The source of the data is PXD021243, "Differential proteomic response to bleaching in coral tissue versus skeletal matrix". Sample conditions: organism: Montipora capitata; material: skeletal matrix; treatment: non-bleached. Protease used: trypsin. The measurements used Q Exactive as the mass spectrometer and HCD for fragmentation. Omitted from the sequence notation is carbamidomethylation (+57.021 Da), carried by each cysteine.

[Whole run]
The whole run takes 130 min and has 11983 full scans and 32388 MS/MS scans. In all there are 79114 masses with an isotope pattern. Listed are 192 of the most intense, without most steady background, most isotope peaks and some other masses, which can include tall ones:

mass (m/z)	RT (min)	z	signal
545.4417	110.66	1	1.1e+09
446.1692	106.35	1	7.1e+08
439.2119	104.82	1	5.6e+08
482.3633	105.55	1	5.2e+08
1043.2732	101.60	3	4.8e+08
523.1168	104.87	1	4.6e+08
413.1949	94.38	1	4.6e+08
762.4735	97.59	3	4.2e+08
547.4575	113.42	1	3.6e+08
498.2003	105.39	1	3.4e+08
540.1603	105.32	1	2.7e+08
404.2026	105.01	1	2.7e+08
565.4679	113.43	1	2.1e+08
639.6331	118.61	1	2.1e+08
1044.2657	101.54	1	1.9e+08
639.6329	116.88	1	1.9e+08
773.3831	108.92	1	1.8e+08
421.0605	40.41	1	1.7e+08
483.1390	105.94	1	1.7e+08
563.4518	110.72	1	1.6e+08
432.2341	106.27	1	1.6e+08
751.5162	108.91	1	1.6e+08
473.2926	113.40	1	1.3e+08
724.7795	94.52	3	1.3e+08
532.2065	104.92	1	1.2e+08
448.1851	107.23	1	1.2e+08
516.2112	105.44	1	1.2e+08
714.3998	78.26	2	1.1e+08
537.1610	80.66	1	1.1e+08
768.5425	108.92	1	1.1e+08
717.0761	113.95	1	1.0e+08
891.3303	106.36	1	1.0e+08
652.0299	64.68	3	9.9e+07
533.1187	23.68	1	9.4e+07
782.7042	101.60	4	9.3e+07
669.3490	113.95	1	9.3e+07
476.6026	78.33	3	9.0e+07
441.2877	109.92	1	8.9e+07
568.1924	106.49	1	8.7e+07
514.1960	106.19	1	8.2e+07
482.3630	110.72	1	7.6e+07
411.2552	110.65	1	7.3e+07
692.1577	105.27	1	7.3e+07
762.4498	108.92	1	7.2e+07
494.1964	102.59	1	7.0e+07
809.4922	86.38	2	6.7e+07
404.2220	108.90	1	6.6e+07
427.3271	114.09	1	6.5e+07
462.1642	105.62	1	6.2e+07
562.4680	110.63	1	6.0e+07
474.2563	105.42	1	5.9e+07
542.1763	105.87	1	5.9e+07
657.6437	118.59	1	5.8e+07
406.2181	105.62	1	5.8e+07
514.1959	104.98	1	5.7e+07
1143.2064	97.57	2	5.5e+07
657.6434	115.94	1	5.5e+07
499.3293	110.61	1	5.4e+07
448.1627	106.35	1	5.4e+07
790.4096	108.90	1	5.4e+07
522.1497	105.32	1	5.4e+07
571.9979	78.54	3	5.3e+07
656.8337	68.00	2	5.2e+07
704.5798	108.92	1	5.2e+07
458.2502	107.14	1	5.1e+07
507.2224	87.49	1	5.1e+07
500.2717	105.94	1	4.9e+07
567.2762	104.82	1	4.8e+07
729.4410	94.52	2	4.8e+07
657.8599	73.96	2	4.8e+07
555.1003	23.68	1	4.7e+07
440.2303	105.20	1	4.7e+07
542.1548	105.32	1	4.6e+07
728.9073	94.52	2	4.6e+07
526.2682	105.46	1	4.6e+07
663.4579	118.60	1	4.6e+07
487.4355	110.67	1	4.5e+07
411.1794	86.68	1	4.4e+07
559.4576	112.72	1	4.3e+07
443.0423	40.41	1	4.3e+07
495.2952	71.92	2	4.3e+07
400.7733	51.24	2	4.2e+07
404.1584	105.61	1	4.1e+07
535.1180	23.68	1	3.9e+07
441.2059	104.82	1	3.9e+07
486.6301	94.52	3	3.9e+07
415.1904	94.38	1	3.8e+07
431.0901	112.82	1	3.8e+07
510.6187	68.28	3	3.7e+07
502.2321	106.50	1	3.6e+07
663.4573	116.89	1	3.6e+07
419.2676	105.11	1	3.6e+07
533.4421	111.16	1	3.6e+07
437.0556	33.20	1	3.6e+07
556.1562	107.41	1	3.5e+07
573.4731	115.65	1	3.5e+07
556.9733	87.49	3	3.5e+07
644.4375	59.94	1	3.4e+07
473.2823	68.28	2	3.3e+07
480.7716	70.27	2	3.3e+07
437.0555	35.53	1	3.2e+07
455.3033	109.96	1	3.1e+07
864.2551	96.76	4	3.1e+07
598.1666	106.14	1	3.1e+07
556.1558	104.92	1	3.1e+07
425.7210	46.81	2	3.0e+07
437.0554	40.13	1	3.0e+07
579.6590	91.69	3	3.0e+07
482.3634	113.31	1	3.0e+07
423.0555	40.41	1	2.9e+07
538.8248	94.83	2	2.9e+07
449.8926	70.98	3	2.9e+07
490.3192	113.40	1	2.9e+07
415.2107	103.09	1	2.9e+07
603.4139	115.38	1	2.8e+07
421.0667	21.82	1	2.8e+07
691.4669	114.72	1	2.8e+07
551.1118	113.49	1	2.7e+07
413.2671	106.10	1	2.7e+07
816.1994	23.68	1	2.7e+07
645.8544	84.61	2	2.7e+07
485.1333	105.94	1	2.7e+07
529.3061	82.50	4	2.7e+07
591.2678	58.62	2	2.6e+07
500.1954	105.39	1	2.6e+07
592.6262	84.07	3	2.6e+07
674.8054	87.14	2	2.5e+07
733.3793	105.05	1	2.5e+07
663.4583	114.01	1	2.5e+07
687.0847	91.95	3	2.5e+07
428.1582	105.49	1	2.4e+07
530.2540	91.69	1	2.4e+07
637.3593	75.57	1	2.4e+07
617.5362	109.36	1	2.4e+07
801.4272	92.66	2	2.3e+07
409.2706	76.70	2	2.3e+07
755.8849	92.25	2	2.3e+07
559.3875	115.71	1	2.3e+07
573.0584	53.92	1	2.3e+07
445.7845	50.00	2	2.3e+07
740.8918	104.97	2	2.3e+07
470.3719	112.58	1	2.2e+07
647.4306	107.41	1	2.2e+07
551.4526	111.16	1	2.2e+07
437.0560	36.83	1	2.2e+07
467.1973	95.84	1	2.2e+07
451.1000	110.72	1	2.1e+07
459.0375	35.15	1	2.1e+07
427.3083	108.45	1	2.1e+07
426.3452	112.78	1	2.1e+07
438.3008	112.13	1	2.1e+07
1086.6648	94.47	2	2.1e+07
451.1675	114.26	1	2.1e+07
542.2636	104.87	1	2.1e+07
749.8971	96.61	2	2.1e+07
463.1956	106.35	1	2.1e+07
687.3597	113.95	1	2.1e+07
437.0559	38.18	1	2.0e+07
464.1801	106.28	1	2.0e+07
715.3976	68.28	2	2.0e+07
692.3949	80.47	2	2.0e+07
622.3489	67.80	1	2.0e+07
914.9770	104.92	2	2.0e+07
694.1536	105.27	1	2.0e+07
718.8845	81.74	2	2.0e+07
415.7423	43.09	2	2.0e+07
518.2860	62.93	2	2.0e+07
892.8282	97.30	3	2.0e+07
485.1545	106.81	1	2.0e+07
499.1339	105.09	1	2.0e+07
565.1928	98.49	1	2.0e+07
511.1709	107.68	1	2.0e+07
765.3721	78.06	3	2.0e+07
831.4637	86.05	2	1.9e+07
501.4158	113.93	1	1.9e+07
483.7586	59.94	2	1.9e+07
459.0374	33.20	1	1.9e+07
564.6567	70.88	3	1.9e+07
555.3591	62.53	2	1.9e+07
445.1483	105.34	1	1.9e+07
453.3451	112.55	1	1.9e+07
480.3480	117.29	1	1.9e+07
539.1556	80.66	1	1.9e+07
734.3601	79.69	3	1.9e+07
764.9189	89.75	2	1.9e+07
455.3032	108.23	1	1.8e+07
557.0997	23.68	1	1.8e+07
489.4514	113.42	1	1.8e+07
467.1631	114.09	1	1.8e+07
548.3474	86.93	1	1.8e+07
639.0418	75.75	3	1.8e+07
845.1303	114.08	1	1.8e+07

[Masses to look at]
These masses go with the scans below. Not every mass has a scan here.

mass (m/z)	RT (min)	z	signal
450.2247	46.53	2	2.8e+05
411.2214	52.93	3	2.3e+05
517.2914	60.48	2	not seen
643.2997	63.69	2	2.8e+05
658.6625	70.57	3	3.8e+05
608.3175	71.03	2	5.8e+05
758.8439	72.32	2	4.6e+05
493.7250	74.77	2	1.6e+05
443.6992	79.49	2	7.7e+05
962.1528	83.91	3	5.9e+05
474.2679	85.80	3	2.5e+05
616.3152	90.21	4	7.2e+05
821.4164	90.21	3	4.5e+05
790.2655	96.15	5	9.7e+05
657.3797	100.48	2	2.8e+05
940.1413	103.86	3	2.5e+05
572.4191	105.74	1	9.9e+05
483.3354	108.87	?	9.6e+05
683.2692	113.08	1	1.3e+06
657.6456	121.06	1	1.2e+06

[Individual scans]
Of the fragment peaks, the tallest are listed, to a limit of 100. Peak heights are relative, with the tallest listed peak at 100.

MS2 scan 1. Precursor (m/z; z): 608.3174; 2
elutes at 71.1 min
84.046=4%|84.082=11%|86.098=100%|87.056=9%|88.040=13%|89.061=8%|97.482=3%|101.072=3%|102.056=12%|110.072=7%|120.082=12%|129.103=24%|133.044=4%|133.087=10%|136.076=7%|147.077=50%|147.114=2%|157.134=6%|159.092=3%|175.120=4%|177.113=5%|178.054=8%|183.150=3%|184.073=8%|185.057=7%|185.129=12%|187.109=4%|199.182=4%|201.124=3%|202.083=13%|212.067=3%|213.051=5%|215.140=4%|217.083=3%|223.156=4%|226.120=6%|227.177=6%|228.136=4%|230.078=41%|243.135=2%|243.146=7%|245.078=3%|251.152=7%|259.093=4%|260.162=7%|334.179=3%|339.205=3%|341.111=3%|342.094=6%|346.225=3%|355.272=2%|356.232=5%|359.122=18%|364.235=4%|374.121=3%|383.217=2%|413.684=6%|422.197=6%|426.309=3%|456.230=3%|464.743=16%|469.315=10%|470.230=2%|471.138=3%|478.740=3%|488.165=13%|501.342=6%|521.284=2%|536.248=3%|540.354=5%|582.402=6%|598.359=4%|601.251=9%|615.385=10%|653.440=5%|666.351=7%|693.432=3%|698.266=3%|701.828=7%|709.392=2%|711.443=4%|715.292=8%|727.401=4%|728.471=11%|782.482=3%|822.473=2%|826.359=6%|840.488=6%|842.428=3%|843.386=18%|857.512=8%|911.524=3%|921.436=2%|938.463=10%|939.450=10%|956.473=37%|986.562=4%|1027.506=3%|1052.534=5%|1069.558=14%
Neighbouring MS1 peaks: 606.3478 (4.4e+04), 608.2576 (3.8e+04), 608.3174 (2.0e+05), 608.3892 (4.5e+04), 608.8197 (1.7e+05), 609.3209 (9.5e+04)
Plausible peptides:
* NDEELNKLLAG | very strong, 99%
Peaks accounted for: imm E-H2O (84.046); imm K-NH3 (84.082); imm L/I (86.098); a1 (87.056); imm D (88.040); imm E (102.056); y2 (147.077); int(LA-CO) (157.134); int(LA) (185.129); int(LL-CO) (199.182); a2 (202.083); b2-H2O (212.067); b2-NH3 (213.051); int(EL-CO) (215.140); int(DE-CO) (217.083); int(LL) (227.177); int(LN) (228.136); b2 (230.078); int(EL) (243.135); int(NK) (243.146); int(DE) (245.078); int(EE) (259.093); y3 (260.162); b3-H2O (341.111); b3-NH3 (342.094); int(KLL) (355.272); int(LNK) (356.232); b3 (359.122); int(DEE) (374.121); b7-NH3++ (413.684); b7++ (422.197); int(KLLA) (426.309); int(LNKL) (469.315); b8-NH3++ (470.230); b4-NH3 (471.138); b8++ (478.740); b4 (488.165); y5 (501.342); y6-NH3 (598.359); b5 (601.251); y6 (615.385); b6-NH3 (698.266); y7-NH3 (711.443); b6 (715.292); y7 (728.471); b7-NH3 (826.359); y8-NH3 (840.488); b7 (843.386); y8 (857.512); b8-H2O (938.463); b8-NH3 (939.450); b8 (956.473); y9 (986.562); b9-NH3 (1052.534); b9 (1069.558)

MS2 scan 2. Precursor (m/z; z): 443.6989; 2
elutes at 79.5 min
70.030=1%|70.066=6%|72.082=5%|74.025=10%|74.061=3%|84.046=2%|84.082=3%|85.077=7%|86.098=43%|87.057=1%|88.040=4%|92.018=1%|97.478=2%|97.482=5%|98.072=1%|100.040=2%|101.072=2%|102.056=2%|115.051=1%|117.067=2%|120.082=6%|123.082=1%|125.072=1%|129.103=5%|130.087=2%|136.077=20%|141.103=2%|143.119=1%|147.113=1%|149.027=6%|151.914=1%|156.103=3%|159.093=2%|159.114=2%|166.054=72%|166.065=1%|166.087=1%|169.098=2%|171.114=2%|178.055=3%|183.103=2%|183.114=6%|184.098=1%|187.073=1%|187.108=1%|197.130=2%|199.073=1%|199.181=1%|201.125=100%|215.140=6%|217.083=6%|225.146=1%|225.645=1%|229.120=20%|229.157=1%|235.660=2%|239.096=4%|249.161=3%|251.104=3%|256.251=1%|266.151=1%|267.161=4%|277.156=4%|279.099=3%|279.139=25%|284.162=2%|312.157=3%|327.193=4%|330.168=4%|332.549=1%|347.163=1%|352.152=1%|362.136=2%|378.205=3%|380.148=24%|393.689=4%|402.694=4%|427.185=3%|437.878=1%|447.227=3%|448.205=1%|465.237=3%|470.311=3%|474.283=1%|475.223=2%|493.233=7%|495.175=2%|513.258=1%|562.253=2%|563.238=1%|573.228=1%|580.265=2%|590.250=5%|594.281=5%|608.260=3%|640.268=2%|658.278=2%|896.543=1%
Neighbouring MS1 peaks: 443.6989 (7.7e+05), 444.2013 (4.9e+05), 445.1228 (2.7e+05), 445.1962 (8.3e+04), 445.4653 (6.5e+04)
Plausible peptides:
* DLTDYLM[Oxidation] | strong, 90%
Peaks accounted for: imm T (74.061); imm L/I (86.098); a1 (88.040); y1-CH4SO (102.056); imm Y (136.077); y1 (166.054); int(TD-H2O) (199.073); a2 (201.125); y2-CH4SO (215.140); int(TD) (217.083); b2 (229.120); int(YL-CO) (249.161); int(DY-CO) (251.104); int(YL) (277.156); int(DY) (279.099); y2 (279.139); b3-H2O (312.157); b3 (330.168); int(TDY-H2O) (362.136); y3-CH4SO (378.205); int(TDY) (380.148); b4-H2O (427.185); y4-CH4SO (493.233); a5 (580.265); b5-H2O (590.250); y5-CH4SO (594.281); b5 (608.260); y5-H2O (640.268); y5 (658.278)

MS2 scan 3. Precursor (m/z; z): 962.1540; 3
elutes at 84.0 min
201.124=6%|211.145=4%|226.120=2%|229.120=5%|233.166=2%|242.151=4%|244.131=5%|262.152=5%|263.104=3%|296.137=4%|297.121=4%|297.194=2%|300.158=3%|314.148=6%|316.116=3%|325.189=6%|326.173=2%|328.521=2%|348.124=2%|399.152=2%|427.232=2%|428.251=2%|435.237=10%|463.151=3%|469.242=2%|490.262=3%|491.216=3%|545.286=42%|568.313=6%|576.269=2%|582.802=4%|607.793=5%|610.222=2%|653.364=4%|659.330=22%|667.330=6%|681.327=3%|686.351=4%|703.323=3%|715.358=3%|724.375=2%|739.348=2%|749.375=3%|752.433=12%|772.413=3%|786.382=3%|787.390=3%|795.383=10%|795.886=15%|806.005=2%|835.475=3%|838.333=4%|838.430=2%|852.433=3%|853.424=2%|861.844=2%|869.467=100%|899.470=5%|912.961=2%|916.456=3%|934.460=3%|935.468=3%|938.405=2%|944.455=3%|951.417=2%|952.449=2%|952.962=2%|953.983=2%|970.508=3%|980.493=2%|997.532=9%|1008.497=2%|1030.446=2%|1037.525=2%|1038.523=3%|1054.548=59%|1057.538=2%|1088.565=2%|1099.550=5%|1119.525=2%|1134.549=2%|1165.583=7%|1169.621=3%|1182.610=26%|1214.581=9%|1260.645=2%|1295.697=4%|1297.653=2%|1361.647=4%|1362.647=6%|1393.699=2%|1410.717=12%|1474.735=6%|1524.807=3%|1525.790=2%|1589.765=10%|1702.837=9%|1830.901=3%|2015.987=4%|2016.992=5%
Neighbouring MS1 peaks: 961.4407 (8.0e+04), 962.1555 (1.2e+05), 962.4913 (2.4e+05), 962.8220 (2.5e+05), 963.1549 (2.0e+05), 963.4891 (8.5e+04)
Plausible peptides:
* AIDKGPAVM[Oxidation]AEDFLDIQGQPINPWSR | very strong, 99%
Peaks accounted for: int(ID-CO) (201.124); int(PI) (211.145); int(QP) (226.120); int(ID) (229.120); int(IQ) (242.151); int(DK) (244.131); y2 (262.152); int(DF) (263.104); b3 (300.158); int(QGQ) (314.148); int(AED) (316.116); int(PIN) (325.189); int(M[Oxidation]AE) (348.124); int(IQGQ) (427.232); b4 (428.251); y7++ (435.237); int(M[Oxidation]AED) (463.151); y8-H2O++ (490.262); int(DFLD) (491.216); y4 (545.286); y10-H2O++ (582.802); b12++ (607.793); b7 (653.364); y5 (659.330); b13++ (681.327); b8 (752.433); y6 (772.413); b15-H2O++ (786.382); b15++ (795.383); b15++ isotope (795.886); b9-CH4SO (835.475); y7-NH3 (852.433); y7 (869.467); b9 (899.470); b18-H2O++ (935.468); b10 (970.508); y8-NH3 (980.493); y8 (997.532); b19++ (1008.497); y9-NH3 (1037.525); y9 (1054.548); b11 (1099.550); y10-NH3 (1165.583); y10 (1182.610); b12 (1214.581); y11 (1295.697); b13-CH4SO (1297.653); b13 (1361.647); b13 isotope (1362.647); y12-NH3 (1393.699); y12 (1410.717); b14 (1474.735); b15 (1589.765); b16 (1702.837); b17 (1830.901); b19 (2015.987); b19 isotope (2016.992)

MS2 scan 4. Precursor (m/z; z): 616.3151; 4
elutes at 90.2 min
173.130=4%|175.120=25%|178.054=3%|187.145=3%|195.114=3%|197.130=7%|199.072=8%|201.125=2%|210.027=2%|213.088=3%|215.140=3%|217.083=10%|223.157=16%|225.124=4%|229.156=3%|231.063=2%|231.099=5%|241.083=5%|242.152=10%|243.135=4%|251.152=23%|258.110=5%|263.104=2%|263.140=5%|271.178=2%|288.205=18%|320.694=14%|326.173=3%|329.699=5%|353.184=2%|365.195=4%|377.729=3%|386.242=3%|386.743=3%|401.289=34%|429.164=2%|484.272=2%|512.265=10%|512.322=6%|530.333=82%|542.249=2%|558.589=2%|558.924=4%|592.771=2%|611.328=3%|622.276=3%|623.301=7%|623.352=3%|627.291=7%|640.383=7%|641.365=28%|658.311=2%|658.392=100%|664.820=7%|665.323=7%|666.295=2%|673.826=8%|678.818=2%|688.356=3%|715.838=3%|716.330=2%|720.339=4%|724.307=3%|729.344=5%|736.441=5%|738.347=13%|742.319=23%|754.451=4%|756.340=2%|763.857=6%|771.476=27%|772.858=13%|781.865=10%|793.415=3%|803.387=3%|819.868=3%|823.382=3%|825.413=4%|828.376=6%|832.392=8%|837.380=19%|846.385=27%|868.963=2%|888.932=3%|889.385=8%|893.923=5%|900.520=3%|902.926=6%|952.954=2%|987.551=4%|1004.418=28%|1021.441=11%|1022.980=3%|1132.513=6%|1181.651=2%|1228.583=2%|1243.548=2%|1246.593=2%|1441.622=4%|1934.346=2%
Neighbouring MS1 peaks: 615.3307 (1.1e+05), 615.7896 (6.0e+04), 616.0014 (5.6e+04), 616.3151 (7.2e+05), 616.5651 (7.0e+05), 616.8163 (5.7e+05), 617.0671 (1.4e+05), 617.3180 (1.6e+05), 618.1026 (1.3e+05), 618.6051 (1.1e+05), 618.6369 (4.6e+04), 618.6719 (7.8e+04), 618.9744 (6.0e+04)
Plausible peptides:
* HIGGFDDFDKLTESELQELIR | very strong, 99%
Peaks accounted for: y1 (175.120); int(LT-CO) (187.145); int(LT-H2O) (197.130); int(ES-H2O) (199.072); int(TE-H2O) (213.088); int(LT) (215.140); int(ES) (217.083); a2 (223.157); int(EL-H2O) (225.124); int(DD) (231.063); int(TE) (231.099); int(LQ) (242.152); int(EL) (243.135); b2 (251.152); int(QE) (258.110); int(FD) (263.104); y2-NH3 (271.178); y2 (288.205); y5-H2O++ (320.694); y5++ (329.699); b4 (365.195); y6-NH3++ (377.729); y6++ (386.242); y3 (401.289); a5 (484.272); b5 (512.265); y4-H2O (512.322); y4 (530.333); b11++ (623.301); b6 (627.291); y5-H2O (640.383); y5-NH3 (641.365); y5 (658.392); b12-H2O++ (664.820); b12-H2O++ isotope (665.323); b12++ (673.826); b7-H2O (724.307); b13-H2O++ (729.344); b13++ (738.347); b7 (742.319); y6-NH3 (754.451); y6 (771.476); b14-H2O++ (772.858); b14++ (781.865); b15-H2O++ (837.380); b15++ (846.385); b8 (889.385); b16-H2O++ (893.923); y7 (900.520); b16++ (902.926); y8 (987.551); b9 (1004.418); b10 (1132.513)

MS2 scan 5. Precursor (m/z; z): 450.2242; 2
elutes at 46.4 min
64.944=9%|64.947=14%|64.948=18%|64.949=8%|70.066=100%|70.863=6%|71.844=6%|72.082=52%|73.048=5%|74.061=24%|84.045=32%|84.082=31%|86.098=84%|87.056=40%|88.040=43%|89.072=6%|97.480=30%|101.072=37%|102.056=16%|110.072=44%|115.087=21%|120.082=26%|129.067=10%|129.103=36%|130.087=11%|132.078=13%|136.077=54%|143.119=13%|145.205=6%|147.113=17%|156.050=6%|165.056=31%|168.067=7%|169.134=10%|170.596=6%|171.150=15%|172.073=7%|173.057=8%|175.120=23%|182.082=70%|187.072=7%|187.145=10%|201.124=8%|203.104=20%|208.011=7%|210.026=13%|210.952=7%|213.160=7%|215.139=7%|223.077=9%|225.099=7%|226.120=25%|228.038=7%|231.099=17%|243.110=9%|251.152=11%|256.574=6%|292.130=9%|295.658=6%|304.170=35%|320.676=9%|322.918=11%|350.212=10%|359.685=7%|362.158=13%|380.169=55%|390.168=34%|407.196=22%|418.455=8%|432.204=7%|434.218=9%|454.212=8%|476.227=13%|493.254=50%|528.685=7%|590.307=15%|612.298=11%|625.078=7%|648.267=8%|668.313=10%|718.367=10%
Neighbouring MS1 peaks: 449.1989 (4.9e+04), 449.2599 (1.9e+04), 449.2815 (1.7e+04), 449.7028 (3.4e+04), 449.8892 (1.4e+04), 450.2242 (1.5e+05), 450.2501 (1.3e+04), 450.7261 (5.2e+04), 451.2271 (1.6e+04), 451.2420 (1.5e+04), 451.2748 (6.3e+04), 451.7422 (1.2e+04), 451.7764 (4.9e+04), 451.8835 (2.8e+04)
Plausible peptides:
* NQHIPQY | weak, 45%
* NQHLPQY | weak, 45%
Peaks accounted for (first sequence): imm P (70.066); imm Q-NH3 (84.045); imm L/I (86.098); a1 (87.056); imm Q (101.072); imm H (110.072); imm Y (136.077); y1 (182.082); b2-H2O (225.099); int(PQ) (226.120); b2 (243.110); int(HI) (251.152); y2-H2O (292.130); b5++ (295.658); b6++ (359.685); b3-H2O (362.158); b3 (380.169); y3-NH3 (390.168); y3 (407.196); b4-NH3 (476.227); b4 (493.254); b5 (590.307); b6 (718.367)

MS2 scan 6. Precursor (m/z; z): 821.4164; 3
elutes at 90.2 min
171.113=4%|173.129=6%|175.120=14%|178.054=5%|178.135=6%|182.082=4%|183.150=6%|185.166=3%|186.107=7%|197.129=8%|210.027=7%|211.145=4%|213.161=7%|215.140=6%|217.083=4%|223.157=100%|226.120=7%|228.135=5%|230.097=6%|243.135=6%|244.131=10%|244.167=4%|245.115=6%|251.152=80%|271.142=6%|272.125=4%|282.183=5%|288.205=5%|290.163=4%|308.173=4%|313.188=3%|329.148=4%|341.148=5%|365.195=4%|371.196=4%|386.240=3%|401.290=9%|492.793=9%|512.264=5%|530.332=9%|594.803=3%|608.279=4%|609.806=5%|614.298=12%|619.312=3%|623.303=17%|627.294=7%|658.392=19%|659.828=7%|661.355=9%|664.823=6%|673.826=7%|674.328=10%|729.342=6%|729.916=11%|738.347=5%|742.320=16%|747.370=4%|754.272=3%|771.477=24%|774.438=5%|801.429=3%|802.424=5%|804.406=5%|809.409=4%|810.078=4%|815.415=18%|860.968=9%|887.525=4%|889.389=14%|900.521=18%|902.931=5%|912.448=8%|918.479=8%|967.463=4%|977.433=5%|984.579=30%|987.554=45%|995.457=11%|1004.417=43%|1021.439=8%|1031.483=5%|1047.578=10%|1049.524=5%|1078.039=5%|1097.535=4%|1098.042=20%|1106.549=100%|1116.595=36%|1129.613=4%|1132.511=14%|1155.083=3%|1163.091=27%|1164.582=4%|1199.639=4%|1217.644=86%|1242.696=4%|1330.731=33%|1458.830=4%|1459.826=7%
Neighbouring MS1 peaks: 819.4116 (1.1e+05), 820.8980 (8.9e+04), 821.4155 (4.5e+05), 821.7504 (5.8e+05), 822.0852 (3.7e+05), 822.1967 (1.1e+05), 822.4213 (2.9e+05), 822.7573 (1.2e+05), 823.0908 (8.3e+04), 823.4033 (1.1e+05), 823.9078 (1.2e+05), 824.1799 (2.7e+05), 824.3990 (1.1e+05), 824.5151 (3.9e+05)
The same neutral mass as scan 4, in a different charge state and at about the same time. Shared peaks include scan 4's y2, y3, y4, y5, y6, y6++, y7 and y8.
Plausible peptides:
* HIGGFDDFDKLTESELQELIR | very strong, 99%
Peaks accounted for: int(IG) (171.113); y1 (175.120); int(LT-H2O) (197.129); int(LT) (215.140); int(ES) (217.083); a2 (223.157); int(IGG) (228.135); int(EL) (243.135); int(DK) (244.131); b2 (251.152); y2 (288.205); b3-H2O (290.163); b3 (308.173); b4 (365.195); int(ELQ) (371.196); y6++ (386.240); y3 (401.290); b5 (512.264); y4 (530.332); b11-H2O++ (614.298); b11++ (623.303); b6 (627.294); y5 (658.392); b12-H2O++ (664.823); b12++ (673.826); b12++ isotope (674.328); b13-H2O++ (729.342); y12++ (729.916); b13++ (738.347); b7 (742.320); y6 (771.477); precursor-H2O+++ (815.415); y14++ (860.968); b8 (889.389); y7 (900.521); b16++ (902.931); y15++ (918.479); y8 (987.554); b9 (1004.417); b18++ (1031.483); y17++ (1049.524); y18++ (1078.039); y19-H2O++ (1097.535); y19-NH3++ (1098.042); y19++ (1106.549); y9 (1116.595); b10 (1132.511); y20++ (1163.091); y10-H2O (1199.639); y10 (1217.644); y11 (1330.731); y12 (1458.830); y12 isotope (1459.826)

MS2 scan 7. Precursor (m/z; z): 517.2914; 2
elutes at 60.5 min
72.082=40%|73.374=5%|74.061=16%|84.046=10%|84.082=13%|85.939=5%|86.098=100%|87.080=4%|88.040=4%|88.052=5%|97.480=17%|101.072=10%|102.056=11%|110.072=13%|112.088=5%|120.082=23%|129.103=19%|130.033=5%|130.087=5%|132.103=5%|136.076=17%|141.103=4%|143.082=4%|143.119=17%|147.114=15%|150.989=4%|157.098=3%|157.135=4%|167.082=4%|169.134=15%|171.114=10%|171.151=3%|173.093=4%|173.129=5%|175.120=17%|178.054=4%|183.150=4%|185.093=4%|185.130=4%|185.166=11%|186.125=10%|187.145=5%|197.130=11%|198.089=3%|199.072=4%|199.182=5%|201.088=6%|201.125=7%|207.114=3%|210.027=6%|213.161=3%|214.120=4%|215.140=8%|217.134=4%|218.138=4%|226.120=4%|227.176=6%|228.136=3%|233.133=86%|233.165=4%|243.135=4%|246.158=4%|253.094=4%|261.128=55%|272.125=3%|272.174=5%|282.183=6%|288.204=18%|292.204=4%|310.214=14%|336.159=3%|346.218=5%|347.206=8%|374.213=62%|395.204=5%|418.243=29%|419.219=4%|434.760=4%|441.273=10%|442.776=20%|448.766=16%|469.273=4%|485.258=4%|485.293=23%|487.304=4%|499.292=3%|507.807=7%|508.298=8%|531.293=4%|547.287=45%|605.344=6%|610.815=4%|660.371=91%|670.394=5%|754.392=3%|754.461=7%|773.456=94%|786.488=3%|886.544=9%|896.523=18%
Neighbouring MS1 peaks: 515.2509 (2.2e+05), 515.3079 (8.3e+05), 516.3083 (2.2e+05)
Plausible peptides:
* M[Oxidation]LLLEATAR | very strong, 99%
Peaks accounted for: imm T (74.061); imm E-H2O (84.046); imm L/I (86.098); imm E (102.056); imm R-NH3 (112.088); int(AT) (173.093); y1 (175.120); b2-CH4SO (197.130); int(LL-CO) (199.182); int(EA) (201.088); int(LE-CO) (215.140); int(LL) (227.176); a2 (233.133); int(LE) (243.135); y2 (246.158); b2 (261.128); b3-CH4SO (310.214); a3 (346.218); y3 (347.206); b3 (374.213); y4 (418.243); precursor-CH4SO++ (485.293); y5 (547.287); y6 (660.371); y7 (773.456); y8 (886.544)

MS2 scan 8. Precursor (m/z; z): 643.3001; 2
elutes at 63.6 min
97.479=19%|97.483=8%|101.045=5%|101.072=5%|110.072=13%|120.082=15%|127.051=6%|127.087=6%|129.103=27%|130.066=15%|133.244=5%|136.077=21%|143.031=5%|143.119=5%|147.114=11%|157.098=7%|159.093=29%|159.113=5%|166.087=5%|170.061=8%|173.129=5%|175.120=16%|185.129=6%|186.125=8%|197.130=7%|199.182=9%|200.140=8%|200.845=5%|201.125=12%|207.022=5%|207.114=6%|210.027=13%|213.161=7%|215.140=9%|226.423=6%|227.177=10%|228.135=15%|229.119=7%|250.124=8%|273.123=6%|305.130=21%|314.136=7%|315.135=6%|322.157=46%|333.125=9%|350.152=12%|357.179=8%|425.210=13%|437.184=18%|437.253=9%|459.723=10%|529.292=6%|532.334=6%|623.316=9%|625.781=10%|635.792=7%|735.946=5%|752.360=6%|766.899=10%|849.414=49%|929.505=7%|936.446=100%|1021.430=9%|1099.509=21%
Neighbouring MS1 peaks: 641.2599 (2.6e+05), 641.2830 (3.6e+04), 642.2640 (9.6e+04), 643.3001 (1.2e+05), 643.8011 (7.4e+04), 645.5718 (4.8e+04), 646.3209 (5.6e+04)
Plausible peptides:
* WYSPEADYVR | very strong, 99%
Peaks accounted for: imm Y (136.077); imm W (159.093); y1 (175.120); int(SPE) (314.136); a2 (322.157); b2 (350.152); y7++ (425.210); b3 (437.184); y3 (437.253); y8-H2O++ (459.723); y5 (623.316); y6 (752.360); y7 (849.414); y8 (936.446); y9 (1099.509)

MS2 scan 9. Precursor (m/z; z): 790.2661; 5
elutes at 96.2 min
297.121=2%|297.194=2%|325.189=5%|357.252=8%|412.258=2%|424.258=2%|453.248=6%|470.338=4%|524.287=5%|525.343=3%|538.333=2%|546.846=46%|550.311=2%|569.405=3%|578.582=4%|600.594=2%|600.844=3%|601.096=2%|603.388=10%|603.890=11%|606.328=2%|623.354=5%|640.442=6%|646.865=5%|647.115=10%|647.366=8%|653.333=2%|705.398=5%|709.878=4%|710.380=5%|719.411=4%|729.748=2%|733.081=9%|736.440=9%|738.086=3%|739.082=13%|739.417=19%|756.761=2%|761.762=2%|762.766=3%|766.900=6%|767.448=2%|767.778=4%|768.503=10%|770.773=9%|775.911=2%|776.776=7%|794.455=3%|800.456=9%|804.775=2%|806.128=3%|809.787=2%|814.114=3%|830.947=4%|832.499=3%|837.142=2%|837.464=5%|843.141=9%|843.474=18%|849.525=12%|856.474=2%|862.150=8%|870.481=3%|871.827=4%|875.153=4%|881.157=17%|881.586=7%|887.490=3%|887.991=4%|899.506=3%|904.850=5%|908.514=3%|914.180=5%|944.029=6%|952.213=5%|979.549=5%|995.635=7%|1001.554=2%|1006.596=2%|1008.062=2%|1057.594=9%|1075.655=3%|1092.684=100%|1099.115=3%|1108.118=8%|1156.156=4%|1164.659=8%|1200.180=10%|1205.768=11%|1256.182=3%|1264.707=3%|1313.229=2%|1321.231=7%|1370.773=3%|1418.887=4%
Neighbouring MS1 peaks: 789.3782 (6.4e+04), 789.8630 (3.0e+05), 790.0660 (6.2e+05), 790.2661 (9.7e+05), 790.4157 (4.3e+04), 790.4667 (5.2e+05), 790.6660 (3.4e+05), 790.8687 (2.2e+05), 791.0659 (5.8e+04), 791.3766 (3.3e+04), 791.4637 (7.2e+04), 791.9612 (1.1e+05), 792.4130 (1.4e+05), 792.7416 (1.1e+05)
Plausible peptides:
* HLQLAVRNDEELNKLLAGVTIAQGGVLPNIQAVLLPK at M+2 | very strong, 99%
Peaks accounted for: int(LPN) (325.189); y3 (357.252); int(QLAV) (412.258); int(VLPN) (424.258); int(PNIQ) (453.248); y4 (470.338); b9++ (524.287); y10-NH3++ (538.333); y10++ (546.846); y5 (569.405); y11++ (603.388); y11++ isotope (603.890); int(PNIQAV) (623.354); y6 (640.442); b11++ (653.333); b19+++ (705.398); b12++ (709.878); b12++ isotope (710.380); b20+++ (739.082); b20+++ isotope (739.417); b13++ (766.900); y7 (768.503); b21+++ (776.776); b22+++ (800.456); b14++ (830.947); b23+++ (843.141); b23+++ isotope (843.474); b24+++ (862.150); b25+++ (881.157); y8 (881.586); b15++ (887.490); b15++ isotope (887.991); b26+++ (914.180); b16++ (944.029); b17++ (979.549); y9 (995.635); b18++ (1008.062); b19++ (1057.594); y10-NH3 (1075.655); y10 (1092.684); b20-H2O++ (1099.115); b20++ (1108.118); b21-NH3++ (1156.156); b21++ (1164.659); b22++ (1200.180); y11 (1205.768); b25++ (1321.231); b26++ (1370.773); y14 (1418.887)

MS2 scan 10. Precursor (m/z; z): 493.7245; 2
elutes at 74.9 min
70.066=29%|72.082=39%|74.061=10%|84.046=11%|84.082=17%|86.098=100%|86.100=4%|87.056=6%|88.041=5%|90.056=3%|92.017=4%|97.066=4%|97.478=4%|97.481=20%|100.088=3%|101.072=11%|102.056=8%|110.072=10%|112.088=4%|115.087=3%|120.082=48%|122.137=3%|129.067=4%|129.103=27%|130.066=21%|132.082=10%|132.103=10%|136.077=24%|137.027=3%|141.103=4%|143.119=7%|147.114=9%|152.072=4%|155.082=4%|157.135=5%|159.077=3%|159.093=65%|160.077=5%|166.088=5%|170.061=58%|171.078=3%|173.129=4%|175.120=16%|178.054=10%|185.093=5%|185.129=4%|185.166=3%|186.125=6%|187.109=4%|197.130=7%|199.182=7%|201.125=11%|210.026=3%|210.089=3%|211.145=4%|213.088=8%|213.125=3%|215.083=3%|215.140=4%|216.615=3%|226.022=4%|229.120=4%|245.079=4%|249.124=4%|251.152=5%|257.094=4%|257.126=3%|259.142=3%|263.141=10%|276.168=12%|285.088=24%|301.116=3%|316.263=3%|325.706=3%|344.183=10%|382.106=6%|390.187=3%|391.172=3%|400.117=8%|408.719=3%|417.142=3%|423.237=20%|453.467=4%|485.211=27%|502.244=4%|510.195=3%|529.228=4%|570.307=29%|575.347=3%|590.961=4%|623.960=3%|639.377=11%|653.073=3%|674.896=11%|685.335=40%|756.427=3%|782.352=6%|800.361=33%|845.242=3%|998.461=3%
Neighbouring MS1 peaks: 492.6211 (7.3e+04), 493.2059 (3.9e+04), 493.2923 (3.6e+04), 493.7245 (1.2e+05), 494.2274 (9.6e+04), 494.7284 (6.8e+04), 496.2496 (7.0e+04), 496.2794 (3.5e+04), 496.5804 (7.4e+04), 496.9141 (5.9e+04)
Plausible peptides:
* WDDFFTR | very strong, 99%
Peaks accounted for: imm T (74.061); imm D (88.041); imm R-NH3 (112.088); imm F (120.082); imm W (159.093); y1 (175.120); y2-NH3 (259.142); y2 (276.168); b3 (417.142); y3 (423.237); precursor-NH3++ (485.211); y4 (570.307); y5 (685.335); y6-H2O (782.352); y6 (800.361)

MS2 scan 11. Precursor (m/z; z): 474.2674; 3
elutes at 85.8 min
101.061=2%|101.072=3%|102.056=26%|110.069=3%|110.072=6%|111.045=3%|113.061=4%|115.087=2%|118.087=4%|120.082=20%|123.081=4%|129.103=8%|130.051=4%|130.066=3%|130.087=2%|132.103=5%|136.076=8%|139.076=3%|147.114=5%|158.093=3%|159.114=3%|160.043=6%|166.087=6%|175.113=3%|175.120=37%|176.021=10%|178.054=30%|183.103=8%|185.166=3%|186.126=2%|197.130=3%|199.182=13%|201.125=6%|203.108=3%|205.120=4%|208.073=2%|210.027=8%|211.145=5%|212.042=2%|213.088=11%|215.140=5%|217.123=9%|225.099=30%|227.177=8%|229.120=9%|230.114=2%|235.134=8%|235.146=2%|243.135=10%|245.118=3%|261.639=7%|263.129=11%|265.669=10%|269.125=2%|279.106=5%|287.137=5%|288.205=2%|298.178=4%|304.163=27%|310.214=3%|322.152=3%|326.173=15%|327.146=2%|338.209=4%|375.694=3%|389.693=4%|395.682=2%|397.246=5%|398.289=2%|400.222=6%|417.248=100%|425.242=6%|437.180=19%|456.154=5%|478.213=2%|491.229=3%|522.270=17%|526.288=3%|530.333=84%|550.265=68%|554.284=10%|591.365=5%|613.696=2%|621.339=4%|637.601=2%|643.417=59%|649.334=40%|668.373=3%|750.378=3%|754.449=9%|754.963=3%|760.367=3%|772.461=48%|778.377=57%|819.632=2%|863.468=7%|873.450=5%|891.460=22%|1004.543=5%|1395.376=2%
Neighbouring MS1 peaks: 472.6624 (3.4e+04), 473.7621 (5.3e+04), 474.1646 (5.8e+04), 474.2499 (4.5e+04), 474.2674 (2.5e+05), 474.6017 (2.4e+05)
Plausible peptides:
* SHPDIVELLLER | very strong, 99%
Peaks accounted for: imm E (102.056); imm H (110.072); y1-NH3 (158.093); y1 (175.120); int(LL-CO) (199.182); int(DI-CO) (201.125); int(PD) (213.088); int(EL-CO) (215.140); b2 (225.099); int(LL) (227.177); int(DI) (229.120); int(EL) (243.135); y4++ (265.669); y2-NH3 (287.137); y2 (304.163); b3 (322.152); int(PDI) (326.173); b7++ (389.693); y3-NH3 (400.222); y3 (417.248); int(PDIV) (425.242); b4 (437.180); a5 (522.270); y4 (530.333); b5 (550.265); int(PDIVE) (554.284); a6 (621.339); y5 (643.417); b6 (649.334); a7 (750.378); y6-H2O (754.449); b7-H2O (760.367); y6 (772.461); b7 (778.377); a8 (863.468); b8-H2O (873.450); b8 (891.460); b9 (1004.543)

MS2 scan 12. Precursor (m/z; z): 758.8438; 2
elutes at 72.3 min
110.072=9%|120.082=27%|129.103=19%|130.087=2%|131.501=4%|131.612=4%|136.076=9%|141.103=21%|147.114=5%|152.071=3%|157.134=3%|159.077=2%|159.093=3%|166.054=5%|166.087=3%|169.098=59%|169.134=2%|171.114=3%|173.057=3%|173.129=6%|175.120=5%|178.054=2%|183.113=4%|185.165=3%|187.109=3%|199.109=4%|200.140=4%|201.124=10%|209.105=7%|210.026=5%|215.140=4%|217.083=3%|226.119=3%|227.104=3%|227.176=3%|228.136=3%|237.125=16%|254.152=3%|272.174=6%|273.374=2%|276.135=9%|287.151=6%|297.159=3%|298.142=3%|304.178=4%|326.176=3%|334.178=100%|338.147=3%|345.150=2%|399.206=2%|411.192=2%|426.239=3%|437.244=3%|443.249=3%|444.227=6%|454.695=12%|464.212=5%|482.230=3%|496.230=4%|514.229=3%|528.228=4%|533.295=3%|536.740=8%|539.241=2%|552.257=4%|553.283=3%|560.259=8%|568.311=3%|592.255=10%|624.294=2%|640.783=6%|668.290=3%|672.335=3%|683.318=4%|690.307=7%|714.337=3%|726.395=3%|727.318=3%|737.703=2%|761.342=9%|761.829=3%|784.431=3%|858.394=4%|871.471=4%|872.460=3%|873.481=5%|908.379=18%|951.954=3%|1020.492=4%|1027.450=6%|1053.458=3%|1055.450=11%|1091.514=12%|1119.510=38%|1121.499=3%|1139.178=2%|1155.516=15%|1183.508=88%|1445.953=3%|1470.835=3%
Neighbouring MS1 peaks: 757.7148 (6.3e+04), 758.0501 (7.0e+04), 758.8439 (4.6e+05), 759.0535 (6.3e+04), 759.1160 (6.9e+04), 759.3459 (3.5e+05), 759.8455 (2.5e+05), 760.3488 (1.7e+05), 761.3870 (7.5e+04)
Plausible peptides:
* FRCPEAM[Oxidation]FQPAF | very strong, 99%
Peaks accounted for: imm F (120.082); int(PA-CO) (141.103); y1 (166.087); int(PA) (169.098); int(PE-CO) (199.109); int(QP) (226.119); int(PE) (227.104); y2 (237.125); int(FQ) (276.135); b2-NH3 (287.151); int(QPA) (297.159); int(PEA) (298.142); b2 (304.178); y3 (334.178); y4-H2O (444.227); b7++ (454.695); b3 (464.212); b8++ (528.228); b9++ (592.255); b10++ (640.783); b5 (690.307); b6 (761.342); b7 (908.379); a8 (1027.450); b8 (1055.450); b9-CH4SO (1119.510); a9 (1155.516); b9 (1183.508)

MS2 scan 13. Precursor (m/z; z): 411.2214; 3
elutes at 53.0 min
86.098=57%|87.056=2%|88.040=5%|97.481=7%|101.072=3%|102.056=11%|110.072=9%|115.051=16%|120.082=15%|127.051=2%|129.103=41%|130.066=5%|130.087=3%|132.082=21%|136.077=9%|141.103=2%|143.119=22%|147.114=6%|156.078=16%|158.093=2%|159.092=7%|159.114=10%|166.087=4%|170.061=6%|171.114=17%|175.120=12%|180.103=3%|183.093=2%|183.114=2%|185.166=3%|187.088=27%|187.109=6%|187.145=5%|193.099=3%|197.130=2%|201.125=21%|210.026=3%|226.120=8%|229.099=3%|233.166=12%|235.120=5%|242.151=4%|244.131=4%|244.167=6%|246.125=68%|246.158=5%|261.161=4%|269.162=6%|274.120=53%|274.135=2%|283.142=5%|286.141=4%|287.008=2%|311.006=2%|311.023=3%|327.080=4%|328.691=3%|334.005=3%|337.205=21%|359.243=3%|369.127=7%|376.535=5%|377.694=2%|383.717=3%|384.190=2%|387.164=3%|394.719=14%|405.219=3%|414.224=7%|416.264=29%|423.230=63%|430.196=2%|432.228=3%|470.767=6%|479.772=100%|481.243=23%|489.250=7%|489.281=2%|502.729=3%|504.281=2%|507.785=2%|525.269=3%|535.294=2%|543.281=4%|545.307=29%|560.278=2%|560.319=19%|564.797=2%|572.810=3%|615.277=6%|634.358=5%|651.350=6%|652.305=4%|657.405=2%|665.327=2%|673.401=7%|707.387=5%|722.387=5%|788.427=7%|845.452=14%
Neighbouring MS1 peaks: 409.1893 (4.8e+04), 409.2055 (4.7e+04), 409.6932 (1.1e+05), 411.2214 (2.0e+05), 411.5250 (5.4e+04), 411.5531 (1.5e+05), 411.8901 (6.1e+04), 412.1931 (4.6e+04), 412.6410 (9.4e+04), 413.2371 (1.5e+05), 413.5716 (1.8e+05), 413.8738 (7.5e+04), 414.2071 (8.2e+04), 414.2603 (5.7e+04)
Plausible peptides:
* SWIGDKEGIAR | very strong, 99%
Peaks accounted for: imm L/I (86.098); imm D (88.040); imm E (102.056); int(IG-CO) (143.119); y1-NH3 (158.093); imm W (159.092); int(IG) (171.114); y1 (175.120); int(GIA) (242.151); int(DK) (244.131); a2 (246.125); y2 (246.158); b2 (274.120); int(IGD) (286.141); y6-NH3++ (328.691); y6++ (337.205); y3 (359.243); y7++ (394.719); precursor-H2O+++ (405.219); y8-H2O++ (414.224); y4 (416.264); y8++ (423.230); int(GDKE) (430.196); y9-H2O++ (470.767); y9++ (479.772); y5 (545.307); y10++ (572.810); y6 (673.401); y7 (788.427); y8 (845.452)

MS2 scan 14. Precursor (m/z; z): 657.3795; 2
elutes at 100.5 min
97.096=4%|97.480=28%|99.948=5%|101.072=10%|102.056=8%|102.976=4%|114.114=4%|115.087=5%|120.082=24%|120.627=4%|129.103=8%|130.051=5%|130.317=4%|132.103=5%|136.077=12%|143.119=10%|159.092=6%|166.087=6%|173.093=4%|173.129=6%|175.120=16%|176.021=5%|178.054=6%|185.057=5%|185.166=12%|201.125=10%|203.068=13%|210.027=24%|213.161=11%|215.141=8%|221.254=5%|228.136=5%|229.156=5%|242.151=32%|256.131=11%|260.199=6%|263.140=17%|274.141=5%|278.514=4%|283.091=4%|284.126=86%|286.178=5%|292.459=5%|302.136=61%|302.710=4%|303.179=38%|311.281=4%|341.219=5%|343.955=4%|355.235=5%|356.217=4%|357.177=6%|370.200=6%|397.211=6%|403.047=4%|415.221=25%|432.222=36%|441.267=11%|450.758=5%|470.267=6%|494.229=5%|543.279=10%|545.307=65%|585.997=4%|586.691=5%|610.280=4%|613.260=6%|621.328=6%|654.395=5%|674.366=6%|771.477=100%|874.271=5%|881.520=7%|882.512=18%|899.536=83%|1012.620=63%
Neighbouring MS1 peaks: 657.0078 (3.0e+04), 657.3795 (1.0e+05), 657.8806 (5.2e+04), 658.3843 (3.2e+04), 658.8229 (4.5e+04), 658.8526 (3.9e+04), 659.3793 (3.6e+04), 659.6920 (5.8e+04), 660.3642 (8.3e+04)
Plausible peptides:
* DSVLQLLLEGAR | very strong, 99%
Peaks accounted for: imm Q (101.072); imm E (102.056); y1 (175.120); b2-H2O (185.057); int(VL-CO) (185.166); b2 (203.068); int(VL) (213.161); int(LQ) (242.151); a3 (274.141); b3-H2O (284.126); b3 (302.136); y3 (303.179); int(VLQ) (341.219); int(LQL) (355.235); int(LLE) (356.217); b4-H2O (397.211); b4 (415.221); y4 (432.222); y8-H2O++ (441.267); b5 (543.279); y5 (545.307); y7 (771.477); y8-H2O (881.520); y8-NH3 (882.512); y8 (899.536); y9 (1012.620)

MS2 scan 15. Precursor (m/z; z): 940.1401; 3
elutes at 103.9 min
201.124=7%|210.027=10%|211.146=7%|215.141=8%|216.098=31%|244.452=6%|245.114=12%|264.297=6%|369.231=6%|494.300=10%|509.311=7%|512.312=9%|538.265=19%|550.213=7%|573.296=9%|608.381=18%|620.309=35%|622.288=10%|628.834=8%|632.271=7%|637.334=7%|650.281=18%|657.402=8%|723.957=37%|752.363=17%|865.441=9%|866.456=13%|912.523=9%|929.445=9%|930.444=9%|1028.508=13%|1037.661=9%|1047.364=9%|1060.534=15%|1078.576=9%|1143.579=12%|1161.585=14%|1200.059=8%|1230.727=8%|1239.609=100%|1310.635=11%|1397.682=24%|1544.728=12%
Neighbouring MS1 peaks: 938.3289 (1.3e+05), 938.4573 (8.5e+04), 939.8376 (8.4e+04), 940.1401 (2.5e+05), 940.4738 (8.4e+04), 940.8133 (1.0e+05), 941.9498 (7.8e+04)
Plausible peptides:
* SQETGFPSLITIFSAPNYLDVYNNK | very strong, 99%
Peaks accounted for: int(SL) (201.124); int(IT) (215.141); b2 (216.098); int(PSLIT) (512.312); y4 (538.265); y10++ (620.309); a6 (622.288); b6-H2O (632.271); y5 (637.334); b6 (650.281); y6 (752.363); y7 (865.441); b9-H2O (929.445); b9-H2O isotope (930.444); y8 (1028.508); b10 (1060.534); b11-H2O (1143.579); b11 (1161.585); y10 (1239.609); y11 (1310.635); y12 (1397.682); y13 (1544.728)

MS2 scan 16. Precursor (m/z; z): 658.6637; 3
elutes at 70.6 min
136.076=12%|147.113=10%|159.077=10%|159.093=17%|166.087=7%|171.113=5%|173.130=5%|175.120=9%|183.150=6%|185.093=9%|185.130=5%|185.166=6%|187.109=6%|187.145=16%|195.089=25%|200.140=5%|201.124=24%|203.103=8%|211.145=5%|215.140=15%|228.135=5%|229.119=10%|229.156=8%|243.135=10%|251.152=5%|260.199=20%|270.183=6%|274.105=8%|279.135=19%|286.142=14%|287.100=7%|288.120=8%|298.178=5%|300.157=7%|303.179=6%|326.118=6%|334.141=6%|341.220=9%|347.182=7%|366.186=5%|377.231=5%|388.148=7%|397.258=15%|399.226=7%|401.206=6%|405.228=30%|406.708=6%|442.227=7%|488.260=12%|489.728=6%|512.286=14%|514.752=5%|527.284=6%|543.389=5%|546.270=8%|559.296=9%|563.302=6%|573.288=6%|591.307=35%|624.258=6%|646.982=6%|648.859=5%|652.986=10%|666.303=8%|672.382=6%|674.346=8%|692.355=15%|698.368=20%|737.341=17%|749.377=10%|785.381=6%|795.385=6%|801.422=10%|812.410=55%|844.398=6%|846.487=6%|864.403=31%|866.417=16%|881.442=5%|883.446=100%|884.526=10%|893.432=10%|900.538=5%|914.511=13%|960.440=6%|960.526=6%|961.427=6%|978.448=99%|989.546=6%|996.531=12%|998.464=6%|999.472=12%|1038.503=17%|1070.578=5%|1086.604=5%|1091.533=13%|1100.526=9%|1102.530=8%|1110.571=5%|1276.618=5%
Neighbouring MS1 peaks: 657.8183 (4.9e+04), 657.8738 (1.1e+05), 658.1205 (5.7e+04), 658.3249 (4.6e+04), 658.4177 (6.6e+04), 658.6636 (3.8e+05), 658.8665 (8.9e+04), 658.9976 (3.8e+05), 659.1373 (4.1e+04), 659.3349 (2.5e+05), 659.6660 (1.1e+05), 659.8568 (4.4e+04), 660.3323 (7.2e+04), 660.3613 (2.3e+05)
Plausible peptides:
* HGPIWTGDNIANWDHLK | very strong, 99%
Peaks accounted for: y1 (147.113); int(TG) (159.077); imm W (159.093); int(PI-CO) (183.150); int(IA) (185.130); b2 (195.089); int(NI-CO) (200.140); int(PI) (211.145); int(NI) (228.135); int(HL) (251.152); y2 (260.199); int(TGD) (274.105); int(GDN) (287.100); b7-H2O++ (366.186); a4 (377.231); int(TGDN) (388.148); y3 (397.258); b4 (405.228); y6++ (406.708); y7++ (442.227); b9++ (489.728); y4 (512.286); b10++ (546.270); b5 (591.307); precursor-NH3+++ (652.986); b6-H2O (674.346); b6 (692.355); y5 (698.368); b7 (749.377); y13++ (785.381); y6-NH3 (795.385); y6 (812.410); b8 (864.403); y7-NH3 (866.417); y15-H2O++ (881.442); y7 (883.446); b9-H2O (960.440); b9-NH3 (961.427); b9 (978.448); y8 (996.531); b10 (1091.533); y9 (1110.571); b12 (1276.618)

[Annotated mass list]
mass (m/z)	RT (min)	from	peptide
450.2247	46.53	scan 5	NQHIPQY (I or L uncertain)
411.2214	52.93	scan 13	SWIGDKEGIAR
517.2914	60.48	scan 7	M[Oxidation]LLLEATAR
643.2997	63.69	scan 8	WYSPEADYVR
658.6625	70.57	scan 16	HGPIWTGDNIANWDHLK
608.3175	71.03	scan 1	NDEELNKLLAG
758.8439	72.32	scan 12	FRCPEAM[Oxidation]FQPAF
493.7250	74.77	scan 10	WDDFFTR
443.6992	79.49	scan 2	DLTDYLM[Oxidation]
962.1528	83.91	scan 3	AIDKGPAVM[Oxidation]AEDFLDIQGQPINPWSR
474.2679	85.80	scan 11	SHPDIVELLLER
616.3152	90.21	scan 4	HIGGFDDFDKLTESELQELIR
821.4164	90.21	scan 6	HIGGFDDFDKLTESELQELIR
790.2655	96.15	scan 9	HLQLAVRNDEELNKLLAGVTIAQGGVLPNIQAVLLPK at M+2
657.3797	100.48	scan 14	DSVLQLLLEGAR
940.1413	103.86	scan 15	SQETGFPSLITIFSAPNYLDVYNNK
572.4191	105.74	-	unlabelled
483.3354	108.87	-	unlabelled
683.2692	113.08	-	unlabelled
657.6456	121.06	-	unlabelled